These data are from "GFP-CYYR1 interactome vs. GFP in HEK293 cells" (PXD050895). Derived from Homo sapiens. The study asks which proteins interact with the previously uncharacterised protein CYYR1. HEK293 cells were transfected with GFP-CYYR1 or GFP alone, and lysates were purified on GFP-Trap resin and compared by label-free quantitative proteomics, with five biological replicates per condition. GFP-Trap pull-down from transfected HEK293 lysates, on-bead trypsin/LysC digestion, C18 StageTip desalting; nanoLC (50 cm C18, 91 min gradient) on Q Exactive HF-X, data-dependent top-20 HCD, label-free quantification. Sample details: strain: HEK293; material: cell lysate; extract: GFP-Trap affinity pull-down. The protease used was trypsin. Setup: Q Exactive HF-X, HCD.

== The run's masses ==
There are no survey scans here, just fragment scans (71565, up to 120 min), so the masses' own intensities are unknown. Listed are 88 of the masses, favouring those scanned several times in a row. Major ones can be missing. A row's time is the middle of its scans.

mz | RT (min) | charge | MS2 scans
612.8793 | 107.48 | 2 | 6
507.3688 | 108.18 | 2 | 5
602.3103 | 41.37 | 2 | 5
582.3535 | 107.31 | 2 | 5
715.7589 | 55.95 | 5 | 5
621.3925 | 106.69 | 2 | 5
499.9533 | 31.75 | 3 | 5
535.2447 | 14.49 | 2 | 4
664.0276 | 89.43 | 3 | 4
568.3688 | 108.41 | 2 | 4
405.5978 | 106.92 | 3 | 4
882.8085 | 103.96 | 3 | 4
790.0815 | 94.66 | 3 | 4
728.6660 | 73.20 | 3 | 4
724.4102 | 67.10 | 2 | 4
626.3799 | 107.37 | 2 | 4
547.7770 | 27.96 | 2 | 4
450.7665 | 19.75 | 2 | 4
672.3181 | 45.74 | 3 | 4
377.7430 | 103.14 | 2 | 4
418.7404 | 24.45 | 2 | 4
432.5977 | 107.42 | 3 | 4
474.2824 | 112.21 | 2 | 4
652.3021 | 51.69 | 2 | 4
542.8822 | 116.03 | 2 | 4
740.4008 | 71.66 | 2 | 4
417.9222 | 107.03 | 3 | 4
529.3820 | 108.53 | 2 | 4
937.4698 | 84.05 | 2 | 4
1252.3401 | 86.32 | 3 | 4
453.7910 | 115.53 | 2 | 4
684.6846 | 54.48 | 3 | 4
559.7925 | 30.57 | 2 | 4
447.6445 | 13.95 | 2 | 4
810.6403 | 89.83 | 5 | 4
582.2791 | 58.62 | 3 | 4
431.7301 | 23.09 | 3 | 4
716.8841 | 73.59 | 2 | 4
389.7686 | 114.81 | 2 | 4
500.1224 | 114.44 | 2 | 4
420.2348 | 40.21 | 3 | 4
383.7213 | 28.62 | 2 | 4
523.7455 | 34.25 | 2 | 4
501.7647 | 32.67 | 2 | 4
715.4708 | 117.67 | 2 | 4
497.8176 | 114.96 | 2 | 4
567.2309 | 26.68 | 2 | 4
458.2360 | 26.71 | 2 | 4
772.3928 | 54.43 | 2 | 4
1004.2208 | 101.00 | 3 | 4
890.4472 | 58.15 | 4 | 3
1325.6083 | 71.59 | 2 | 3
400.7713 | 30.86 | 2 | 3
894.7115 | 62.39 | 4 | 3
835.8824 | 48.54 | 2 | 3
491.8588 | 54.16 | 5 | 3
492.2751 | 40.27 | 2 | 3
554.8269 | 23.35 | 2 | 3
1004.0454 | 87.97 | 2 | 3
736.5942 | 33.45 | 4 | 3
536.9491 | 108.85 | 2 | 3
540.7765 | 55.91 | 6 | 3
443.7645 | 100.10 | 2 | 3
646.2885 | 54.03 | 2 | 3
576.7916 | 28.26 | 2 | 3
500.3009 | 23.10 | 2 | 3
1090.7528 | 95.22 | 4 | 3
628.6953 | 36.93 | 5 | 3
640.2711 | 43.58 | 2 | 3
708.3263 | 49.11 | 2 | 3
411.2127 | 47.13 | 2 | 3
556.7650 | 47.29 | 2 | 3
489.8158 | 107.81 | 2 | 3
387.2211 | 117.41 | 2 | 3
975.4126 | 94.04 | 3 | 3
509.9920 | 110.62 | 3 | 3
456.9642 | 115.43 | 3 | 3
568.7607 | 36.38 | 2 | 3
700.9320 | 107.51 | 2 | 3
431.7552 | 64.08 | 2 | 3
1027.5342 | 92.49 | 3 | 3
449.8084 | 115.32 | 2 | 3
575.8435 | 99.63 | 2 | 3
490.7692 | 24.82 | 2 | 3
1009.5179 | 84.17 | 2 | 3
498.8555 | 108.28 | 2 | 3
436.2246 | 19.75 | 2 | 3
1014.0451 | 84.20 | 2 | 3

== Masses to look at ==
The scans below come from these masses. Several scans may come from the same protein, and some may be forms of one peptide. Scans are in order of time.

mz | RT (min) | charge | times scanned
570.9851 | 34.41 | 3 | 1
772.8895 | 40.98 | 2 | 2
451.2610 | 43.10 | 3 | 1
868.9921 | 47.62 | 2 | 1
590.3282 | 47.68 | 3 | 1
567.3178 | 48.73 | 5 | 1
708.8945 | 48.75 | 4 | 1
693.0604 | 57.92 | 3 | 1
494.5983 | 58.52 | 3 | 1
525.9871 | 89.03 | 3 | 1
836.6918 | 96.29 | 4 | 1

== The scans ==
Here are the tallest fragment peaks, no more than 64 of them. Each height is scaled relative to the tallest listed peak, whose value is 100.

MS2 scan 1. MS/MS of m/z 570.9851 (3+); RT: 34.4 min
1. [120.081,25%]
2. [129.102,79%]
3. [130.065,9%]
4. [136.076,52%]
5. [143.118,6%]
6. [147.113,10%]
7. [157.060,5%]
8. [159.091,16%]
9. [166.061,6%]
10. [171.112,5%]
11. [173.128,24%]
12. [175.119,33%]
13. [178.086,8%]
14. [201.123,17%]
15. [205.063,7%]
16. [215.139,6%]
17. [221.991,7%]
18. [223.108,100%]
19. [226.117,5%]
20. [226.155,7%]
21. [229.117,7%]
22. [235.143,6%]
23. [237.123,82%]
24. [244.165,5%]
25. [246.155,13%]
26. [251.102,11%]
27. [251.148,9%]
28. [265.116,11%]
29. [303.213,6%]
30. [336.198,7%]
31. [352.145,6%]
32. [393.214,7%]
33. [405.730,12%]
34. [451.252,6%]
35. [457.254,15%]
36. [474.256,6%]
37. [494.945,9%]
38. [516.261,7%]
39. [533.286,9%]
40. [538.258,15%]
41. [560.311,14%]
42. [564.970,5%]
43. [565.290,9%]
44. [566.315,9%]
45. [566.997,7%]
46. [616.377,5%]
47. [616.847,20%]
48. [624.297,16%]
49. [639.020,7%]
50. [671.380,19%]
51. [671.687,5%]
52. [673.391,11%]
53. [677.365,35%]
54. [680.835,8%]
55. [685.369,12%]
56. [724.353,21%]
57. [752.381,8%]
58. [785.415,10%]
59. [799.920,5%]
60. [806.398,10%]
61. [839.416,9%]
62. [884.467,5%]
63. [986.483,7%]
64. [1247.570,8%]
Best match: LDIHTLAHHLKQER
Confidence in the match: 99%
Lower-ranked matches: none
Assigned peaks: y1 = 175.119, y4 = 560.311, y5 = 673.391, y6++ = 405.730, y7++ = 474.256, y9++ = 566.315, y10++ = 616.847, y11++ = 685.369, y12+++ = 494.945, y13+++ = 533.286, b2 = 229.117, b8++ = 451.252, a2 = 201.123, precursor-H2O+++ = 564.970

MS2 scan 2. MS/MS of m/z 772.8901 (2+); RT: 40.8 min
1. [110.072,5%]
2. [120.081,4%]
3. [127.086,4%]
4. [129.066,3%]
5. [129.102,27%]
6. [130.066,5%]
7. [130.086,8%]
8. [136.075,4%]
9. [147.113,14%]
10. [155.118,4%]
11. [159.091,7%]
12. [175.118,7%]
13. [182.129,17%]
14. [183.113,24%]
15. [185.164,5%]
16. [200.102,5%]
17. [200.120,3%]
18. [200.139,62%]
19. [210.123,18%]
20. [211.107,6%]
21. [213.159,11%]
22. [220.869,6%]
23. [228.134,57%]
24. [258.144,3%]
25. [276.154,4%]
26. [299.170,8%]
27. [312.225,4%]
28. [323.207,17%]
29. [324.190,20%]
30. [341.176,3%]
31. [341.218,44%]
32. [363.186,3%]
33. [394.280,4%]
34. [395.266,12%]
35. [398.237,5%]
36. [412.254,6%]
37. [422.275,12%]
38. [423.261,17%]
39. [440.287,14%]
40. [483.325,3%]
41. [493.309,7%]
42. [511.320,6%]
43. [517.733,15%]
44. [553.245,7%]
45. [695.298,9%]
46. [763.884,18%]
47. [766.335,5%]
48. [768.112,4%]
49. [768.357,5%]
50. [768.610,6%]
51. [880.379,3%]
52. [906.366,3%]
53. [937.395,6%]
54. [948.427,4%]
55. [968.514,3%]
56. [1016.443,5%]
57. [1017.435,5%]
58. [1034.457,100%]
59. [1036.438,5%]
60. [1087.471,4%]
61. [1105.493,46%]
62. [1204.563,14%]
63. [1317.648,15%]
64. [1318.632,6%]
Best match: QVLVAPGNAGTACSEK
Confidence in the match: 99%
Lower-ranked matches: none
Assigned peaks: y1 = 147.113, y2 = 276.154, y3 = 363.186, y7 = 695.298, y8 = 766.335, y9 = 880.379, y10 = 937.395, y11 = 1034.457, y11++ = 517.733, y12 = 1105.493, y12++ = 553.245, y13 = 1204.563, y14 = 1317.648, b2 = 228.134, b3 = 341.218, b4 = 440.287, b5 = 511.320, y1-H2O = 129.102, y1-NH3 = 130.086, y2-H2O = 258.144, y11-H2O = 1016.443, y11-NH3 = 1017.435, y12-H2O = 1087.471, b2-H2O = 210.123, b2-NH3 = 211.107, b3-H2O = 323.207, b3-NH3 = 324.190, b4-H2O = 422.275, b4-NH3 = 423.261, b5-H2O = 493.309, a2 = 200.139, a5 = 483.325, precursor-H2O++ = 763.884, internal-AG = 129.066, internal-VL-CO = 185.164, internal-VL = 213.159, internal-VLV = 312.225

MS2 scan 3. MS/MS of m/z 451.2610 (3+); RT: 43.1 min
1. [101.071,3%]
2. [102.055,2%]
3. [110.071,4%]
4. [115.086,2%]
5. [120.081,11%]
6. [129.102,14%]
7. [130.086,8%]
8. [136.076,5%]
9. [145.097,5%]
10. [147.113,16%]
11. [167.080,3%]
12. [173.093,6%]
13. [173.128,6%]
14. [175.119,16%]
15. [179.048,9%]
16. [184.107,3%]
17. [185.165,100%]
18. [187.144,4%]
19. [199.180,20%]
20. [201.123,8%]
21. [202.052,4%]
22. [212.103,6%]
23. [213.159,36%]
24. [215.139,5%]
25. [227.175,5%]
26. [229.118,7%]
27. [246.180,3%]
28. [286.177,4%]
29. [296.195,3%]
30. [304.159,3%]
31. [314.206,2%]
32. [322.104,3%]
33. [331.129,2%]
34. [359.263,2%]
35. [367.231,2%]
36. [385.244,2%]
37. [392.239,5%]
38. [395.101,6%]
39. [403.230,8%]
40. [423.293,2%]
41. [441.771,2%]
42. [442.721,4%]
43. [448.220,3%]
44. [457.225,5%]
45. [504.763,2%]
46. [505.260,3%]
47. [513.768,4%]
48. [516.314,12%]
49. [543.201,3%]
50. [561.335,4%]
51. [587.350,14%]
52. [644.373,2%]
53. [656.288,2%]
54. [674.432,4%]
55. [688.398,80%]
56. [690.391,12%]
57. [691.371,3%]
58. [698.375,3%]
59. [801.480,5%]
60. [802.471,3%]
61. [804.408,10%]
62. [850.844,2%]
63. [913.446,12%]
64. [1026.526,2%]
Best match: VLIIGSGGREHTL
Confidence in the match: 40%
Lower-ranked matches: none
Assigned peaks: y9 = 913.446, y9++ = 457.225, y10 = 1026.526, y10++ = 513.768, b2 = 213.159, y2-H2O = 215.139, y9-H2O++ = 448.220, y10-H2O++ = 504.763, y10-NH3++ = 505.260, a2 = 185.165, imm(E) = 102.055, imm(H) = 110.071

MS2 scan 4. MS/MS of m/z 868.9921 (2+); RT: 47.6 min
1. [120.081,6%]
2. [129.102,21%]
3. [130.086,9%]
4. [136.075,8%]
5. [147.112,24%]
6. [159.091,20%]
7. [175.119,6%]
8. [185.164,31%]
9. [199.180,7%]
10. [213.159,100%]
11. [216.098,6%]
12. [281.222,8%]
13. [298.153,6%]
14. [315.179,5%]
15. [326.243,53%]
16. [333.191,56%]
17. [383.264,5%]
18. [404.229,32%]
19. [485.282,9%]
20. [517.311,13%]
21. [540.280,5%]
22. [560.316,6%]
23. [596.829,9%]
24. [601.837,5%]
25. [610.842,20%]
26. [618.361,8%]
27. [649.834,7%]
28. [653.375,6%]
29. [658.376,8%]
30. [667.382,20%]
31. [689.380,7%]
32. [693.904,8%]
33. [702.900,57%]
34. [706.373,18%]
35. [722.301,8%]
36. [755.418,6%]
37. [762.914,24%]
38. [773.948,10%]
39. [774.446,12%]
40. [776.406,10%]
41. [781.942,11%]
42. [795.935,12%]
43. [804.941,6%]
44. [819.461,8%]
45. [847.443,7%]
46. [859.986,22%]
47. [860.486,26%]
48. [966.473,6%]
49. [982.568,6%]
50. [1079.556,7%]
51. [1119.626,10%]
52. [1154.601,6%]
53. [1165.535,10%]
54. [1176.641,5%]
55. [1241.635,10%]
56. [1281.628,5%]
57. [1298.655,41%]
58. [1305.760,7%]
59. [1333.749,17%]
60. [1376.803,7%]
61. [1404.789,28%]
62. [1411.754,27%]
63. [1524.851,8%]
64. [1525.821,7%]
Best match: VLIIGSGGREHTLAWK
Confidence in the match: 99%
Lower-ranked matches: none
Assigned peaks: y1 = 147.112, y2 = 333.191, y3 = 404.229, y4 = 517.311, y5 = 618.361, y6 = 755.418, y10 = 1154.601, y11 = 1241.635, y12 = 1298.655, y12++ = 649.834, y13 = 1411.754, y13++ = 706.373, y14++ = 762.914, y15++ = 819.461, b2 = 213.159, b3 = 326.243, b10 = 982.568, b11 = 1119.626, b11++ = 560.316, b12++ = 610.842, b13 = 1333.749, b13++ = 667.382, b14 = 1404.789, b14++ = 702.900, b15++ = 795.935, y1-H2O = 129.102, y1-NH3 = 130.086, y2-H2O = 315.179, y12-NH3 = 1281.628, b12-H2O++ = 601.837, b13-H2O++ = 658.376, a2 = 185.164, a13 = 1305.760, a14 = 1376.803, precursor-H2O++ = 859.986, precursor-NH3++ = 860.486, imm(W) = 159.091

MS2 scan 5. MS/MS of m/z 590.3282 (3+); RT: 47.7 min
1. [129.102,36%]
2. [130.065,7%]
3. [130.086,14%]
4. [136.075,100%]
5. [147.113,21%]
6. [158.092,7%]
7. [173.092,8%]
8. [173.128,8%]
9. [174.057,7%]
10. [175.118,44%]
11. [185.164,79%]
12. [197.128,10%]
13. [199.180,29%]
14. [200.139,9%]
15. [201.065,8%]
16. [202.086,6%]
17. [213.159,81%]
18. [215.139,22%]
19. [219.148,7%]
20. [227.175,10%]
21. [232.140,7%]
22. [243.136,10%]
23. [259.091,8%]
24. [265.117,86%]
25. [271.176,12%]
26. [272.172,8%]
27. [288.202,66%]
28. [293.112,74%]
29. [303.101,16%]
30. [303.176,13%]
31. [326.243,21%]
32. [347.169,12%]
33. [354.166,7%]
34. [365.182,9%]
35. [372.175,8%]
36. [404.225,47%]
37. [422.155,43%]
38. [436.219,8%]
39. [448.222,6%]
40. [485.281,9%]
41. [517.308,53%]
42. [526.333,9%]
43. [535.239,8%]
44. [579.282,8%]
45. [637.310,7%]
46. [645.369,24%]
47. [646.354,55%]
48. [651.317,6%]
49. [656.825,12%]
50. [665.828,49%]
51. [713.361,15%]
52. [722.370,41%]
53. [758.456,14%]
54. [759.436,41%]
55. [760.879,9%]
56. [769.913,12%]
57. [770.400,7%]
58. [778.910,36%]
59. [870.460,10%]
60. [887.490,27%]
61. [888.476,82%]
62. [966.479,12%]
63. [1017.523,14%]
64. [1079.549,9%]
Best match: VLIIGSGGREHTLAW(diox)K
Confidence in the match: 35%
Lower-ranked matches: none
Assigned peaks: y1 = 147.113, y2 = 365.182, y3 = 436.219, y12++ = 665.828, y13++ = 722.370, y14++ = 778.910, b2 = 213.159, b3 = 326.243, y1-H2O = 129.102, y1-NH3 = 130.086, y2-H2O = 347.169, y12-H2O++ = 656.825, y13-H2O++ = 713.361, y14-H2O++ = 769.913, y14-NH3++ = 770.400, a2 = 185.164

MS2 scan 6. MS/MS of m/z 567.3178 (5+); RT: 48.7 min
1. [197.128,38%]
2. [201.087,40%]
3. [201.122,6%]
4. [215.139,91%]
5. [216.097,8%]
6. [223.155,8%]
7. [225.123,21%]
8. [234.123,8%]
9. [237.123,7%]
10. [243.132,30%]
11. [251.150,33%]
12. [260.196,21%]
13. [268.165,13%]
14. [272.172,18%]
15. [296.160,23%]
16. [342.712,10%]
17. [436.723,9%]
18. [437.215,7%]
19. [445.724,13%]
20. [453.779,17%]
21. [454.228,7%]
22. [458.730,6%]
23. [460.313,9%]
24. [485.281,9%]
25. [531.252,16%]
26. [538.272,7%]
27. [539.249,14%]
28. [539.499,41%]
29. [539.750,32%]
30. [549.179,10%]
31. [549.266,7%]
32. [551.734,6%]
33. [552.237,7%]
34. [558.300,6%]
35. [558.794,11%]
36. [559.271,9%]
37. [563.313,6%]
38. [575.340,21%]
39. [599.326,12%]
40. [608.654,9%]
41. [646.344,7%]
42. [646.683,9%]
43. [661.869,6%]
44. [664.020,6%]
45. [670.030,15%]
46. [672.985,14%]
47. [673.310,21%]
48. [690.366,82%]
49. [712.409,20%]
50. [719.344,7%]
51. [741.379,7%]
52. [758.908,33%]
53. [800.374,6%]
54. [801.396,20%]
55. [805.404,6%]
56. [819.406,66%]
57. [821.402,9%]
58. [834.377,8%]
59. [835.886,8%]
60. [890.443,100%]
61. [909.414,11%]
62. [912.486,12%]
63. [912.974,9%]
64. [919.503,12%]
Best match: SGLRGQLLALTIQHEKPDLEEQKTK
Confidence in the match: 90%
Lower-ranked matches: none
Assigned peaks: y12++ = 741.379, y13++ = 805.404, y15++ = 912.486, y15+++ = 608.654, y16+++ = 646.344, y17+++ = 670.030, b6 = 599.326, b7 = 712.409, y16+++ iso1 = 646.683
Probable second peptide in the scan: ELAEDDSILK [z=2] - b2 = 243.132, y2 = 260.196, y4 = 460.313, y5 = 575.340, y6 = 690.366, y7 = 819.406, y8 = 890.443

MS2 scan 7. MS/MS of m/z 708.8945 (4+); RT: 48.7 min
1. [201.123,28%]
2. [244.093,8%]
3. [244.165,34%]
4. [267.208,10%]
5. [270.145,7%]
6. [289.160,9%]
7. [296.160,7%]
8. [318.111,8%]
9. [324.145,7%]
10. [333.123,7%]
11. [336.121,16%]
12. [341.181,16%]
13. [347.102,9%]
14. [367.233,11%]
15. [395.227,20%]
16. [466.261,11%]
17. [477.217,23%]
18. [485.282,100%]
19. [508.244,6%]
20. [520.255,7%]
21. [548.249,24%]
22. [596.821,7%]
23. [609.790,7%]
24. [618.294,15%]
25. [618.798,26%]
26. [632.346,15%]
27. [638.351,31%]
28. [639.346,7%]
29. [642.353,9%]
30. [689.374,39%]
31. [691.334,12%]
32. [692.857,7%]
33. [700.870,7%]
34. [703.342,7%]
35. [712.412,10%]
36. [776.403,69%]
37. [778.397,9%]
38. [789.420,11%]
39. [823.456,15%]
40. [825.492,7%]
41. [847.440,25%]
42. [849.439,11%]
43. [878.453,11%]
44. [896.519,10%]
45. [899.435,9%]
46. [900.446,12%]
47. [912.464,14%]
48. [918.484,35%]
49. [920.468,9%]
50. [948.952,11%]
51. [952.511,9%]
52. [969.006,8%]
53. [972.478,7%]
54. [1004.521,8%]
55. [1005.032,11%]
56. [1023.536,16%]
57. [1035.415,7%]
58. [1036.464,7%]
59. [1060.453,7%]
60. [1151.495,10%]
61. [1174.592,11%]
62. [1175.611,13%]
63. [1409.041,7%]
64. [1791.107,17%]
Best match: SGLRGQLLALTIQHEKPDLEEQKTK
Confidence in the match: 60%
Lower-ranked matches: none
Assigned peaks: y15++ = 912.464, y16++ = 969.006, y17++ = 1004.521, b7 = 712.412, b8 = 825.492, b9 = 896.519, y8-H2O = 972.478

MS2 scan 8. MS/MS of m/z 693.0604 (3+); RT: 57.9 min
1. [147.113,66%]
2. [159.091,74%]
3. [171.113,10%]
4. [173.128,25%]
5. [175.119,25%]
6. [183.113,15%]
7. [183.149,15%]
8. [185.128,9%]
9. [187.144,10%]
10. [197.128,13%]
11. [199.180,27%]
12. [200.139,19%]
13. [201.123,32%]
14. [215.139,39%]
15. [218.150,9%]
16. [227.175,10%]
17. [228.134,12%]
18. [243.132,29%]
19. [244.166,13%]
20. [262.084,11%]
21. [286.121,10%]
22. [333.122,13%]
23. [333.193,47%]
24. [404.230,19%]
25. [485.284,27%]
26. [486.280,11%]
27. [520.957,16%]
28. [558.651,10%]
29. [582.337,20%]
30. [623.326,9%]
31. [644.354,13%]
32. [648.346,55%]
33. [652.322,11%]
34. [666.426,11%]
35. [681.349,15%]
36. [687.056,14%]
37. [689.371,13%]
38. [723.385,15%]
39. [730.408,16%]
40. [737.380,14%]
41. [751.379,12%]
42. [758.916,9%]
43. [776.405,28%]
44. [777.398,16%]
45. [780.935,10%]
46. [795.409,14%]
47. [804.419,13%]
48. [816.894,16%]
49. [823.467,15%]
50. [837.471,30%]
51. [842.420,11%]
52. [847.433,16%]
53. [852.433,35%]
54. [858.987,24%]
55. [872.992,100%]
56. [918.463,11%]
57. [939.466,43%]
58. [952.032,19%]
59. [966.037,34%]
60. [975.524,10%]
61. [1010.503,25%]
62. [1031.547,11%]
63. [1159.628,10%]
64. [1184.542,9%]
Compared with scan 4, the neutral mass is about 340.19 Da heavier. The peaks in common include scan 4's y1, y2 and y3. Moved by the same mass, divided by the ion's charge: that scan's b3 to 666.426 (b6 here), b11++ to 730.408 (b14++ here), b12++ to 780.935 (b15++ here), b13++ to 837.471 (b16++ here), b14++ to 872.992 (b17++ here).
Best match: (ac)-AARVLIIGSGGREHTLAWK
Confidence in the match: 90%
Lower-ranked matches: none
Assigned peaks: y1 = 147.113, y2 = 333.193, y3 = 404.230, b6 = 666.426, b14++ = 730.408, b15++ = 780.935, b16++ = 837.471, b17++ = 872.992, b18++ = 966.037, precursor-H2O+++ = 687.056, imm(W) = 159.091

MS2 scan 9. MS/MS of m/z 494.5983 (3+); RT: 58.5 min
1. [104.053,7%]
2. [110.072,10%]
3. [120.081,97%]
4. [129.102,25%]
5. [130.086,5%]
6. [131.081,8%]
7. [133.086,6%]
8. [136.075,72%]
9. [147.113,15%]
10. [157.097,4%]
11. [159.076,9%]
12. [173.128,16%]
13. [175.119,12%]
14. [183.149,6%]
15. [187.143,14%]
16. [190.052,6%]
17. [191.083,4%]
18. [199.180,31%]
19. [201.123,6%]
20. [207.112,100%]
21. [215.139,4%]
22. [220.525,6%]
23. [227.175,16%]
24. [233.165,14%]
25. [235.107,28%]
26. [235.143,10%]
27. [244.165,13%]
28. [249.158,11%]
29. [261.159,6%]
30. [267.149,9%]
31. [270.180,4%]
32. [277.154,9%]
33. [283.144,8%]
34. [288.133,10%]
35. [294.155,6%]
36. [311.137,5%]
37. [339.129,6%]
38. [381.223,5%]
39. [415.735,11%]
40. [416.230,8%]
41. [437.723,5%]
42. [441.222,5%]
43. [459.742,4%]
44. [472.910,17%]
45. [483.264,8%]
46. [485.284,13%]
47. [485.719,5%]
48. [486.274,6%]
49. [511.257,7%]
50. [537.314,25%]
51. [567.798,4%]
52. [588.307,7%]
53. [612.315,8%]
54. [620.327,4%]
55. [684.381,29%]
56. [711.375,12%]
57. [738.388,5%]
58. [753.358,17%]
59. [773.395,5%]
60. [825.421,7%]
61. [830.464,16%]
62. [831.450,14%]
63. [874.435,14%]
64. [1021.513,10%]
Best match: AYILFYVEHQAK
Confidence in the match: 99%
Lower-ranked matches: none
Assigned peaks: y1 = 147.113, y4 = 483.264, y5 = 612.315, y6 = 711.375, y7 = 874.435, y7++ = 437.723, y8 = 1021.513, y8++ = 511.257, y9++ = 567.798, b2 = 235.107, y1-H2O = 129.102, y1-NH3 = 130.086, y2-NH3 = 201.123, a2 = 207.112, internal-IL-CO = 199.180, internal-IL = 227.175, internal-LF-CO = 233.165, internal-YI-CO = 249.158, internal-LF = 261.159, internal-YI = 277.154, internal-FY-CO = 283.144, internal-FY = 311.137, imm(H) = 110.072, imm(F) = 120.081, imm(Y) = 136.075

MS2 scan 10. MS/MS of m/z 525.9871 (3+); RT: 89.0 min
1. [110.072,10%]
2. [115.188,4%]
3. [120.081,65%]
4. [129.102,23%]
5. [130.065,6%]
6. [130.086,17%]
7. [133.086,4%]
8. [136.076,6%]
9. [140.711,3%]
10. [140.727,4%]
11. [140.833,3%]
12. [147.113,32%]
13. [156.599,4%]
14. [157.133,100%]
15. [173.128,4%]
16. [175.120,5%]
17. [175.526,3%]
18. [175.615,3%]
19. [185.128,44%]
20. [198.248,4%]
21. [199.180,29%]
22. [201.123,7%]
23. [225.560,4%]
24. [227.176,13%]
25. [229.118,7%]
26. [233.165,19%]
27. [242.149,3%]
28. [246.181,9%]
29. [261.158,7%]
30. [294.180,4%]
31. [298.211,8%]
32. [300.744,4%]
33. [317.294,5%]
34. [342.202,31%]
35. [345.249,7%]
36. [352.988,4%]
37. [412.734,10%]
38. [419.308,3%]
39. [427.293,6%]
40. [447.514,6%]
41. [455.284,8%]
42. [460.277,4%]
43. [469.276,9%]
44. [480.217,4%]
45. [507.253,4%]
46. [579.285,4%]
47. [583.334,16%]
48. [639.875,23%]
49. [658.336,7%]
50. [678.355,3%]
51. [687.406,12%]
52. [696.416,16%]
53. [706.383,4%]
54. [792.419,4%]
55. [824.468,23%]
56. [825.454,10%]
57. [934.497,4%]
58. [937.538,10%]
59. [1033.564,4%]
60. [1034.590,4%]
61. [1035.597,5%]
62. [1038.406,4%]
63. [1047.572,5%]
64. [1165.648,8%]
Best match: ALILDIIHNIDVVK
Confidence in the match: 99%
Lower-ranked matches: none
Assigned peaks: y1 = 147.113, y2 = 246.181, y3 = 345.249, y3++ = 173.128, y4 = 460.277, y6 = 687.406, y7 = 824.468, y7++ = 412.734, y8 = 937.538, y8++ = 469.276, y10 = 1165.648, y10++ = 583.334, y11++ = 639.875, y12++ = 696.416, b2 = 185.128, b3 = 298.211, y1-H2O = 129.102, y1-NH3 = 130.086, a2 = 157.133, internal-LI-CO = 199.180, internal-LD-CO = 201.123, internal-LI = 227.176, internal-LD = 229.118, internal-ILD = 342.202, internal-LILD = 455.284, internal-HNID = 480.217, imm(H) = 110.072

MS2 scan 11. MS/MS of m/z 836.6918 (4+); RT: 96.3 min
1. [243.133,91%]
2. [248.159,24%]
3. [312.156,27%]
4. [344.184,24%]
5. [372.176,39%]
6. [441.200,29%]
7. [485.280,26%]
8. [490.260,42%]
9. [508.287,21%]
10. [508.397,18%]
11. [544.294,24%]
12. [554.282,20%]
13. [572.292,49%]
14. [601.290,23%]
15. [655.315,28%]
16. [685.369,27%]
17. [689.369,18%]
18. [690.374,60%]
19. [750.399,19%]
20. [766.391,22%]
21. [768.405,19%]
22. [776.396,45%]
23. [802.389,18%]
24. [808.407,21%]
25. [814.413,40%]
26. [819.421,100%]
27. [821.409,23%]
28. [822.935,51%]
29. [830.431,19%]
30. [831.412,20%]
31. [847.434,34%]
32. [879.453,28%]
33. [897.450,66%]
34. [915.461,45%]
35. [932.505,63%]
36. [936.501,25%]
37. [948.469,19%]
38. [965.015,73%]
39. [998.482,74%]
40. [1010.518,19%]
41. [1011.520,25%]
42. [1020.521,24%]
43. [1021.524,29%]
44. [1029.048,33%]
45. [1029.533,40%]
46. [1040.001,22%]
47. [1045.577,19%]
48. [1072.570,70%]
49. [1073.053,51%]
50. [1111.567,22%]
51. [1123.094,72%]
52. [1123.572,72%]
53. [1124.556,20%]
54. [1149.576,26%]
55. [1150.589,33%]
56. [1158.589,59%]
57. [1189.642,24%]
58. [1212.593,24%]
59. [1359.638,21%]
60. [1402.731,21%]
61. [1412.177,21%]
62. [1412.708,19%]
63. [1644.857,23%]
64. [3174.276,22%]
Best match: LEESLLETLATSQGNILENKDLIESLNQTK
Confidence in the match: 99%
Lower-ranked matches: none
Assigned peaks: y2 = 248.159, y4 = 490.260, y6 = 690.374, y7 = 819.421, y8 = 932.505, y9 = 1045.577, y12 = 1402.731, y13++ = 766.391, y14 = 1644.857, y14++ = 822.935, y16++ = 936.501, y17++ = 965.015, y18++ = 1029.048, y19++ = 1072.570, y20++ = 1123.094, y21++ = 1158.589, b2 = 243.133, b3 = 372.176, b5 = 572.292, b6 = 685.369, b7 = 814.413, b8 = 915.461, y7-NH3 = 802.389, y18-NH3++ = 1020.521, y21-H2O++ = 1149.576, b4-H2O = 441.200, b5-H2O = 554.282, b8-H2O = 897.450, b9-H2O = 1010.518, a3 = 344.184, a5 = 544.294

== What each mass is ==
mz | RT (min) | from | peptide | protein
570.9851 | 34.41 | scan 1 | LDIHTLAHHLKQER | GAPVD1
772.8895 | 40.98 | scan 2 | QVLVAPGNAGTACSEK | GART
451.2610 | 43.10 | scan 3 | VLIIGSGGREHTL (only a guess) | GART, if the peptide is right
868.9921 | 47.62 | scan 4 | VLIIGSGGREHTLAWK | GART
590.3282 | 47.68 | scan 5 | VLIIGSGGREHTLAW(diox)K (only a guess) | GART, if the peptide is right
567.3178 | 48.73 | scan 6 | SGLRGQLLALTIQHEKPDLEEQKTK | DYNC2H1
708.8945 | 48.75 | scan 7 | SGLRGQLLALTIQHEKPDLEEQKTK (uncertain) | DYNC2H1, if the peptide is right
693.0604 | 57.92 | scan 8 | (ac)-AARVLIIGSGGREHTLAWK | GART
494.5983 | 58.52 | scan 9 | AYILFYVEHQAK | USP3
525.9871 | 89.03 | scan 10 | ALILDIIHNIDVVK | DYNC2H1
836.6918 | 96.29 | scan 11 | LEESLLETLATSQGNILENKDLIESLNQTK | DYNC2H1

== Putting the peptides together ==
- Scans 2, 4 and 8: 3 peptides of Trifunctional purine biosynthetic protein adenosine-3 (GART, P22102). These scans cover residues 2-20 and 29-44 of its 1010 residues. Scans 3 and 5 may belong here too.
- Scans 6, 10 and 11: 3 peptides of Cytoplasmic dynein 2 heavy chain 1 (DYNC2H1, Q8NCM8). These scans cover residues 1598-1611, 3397-3421 and 3436-3465 of its 4307 residues. Scan 7 may belong here too.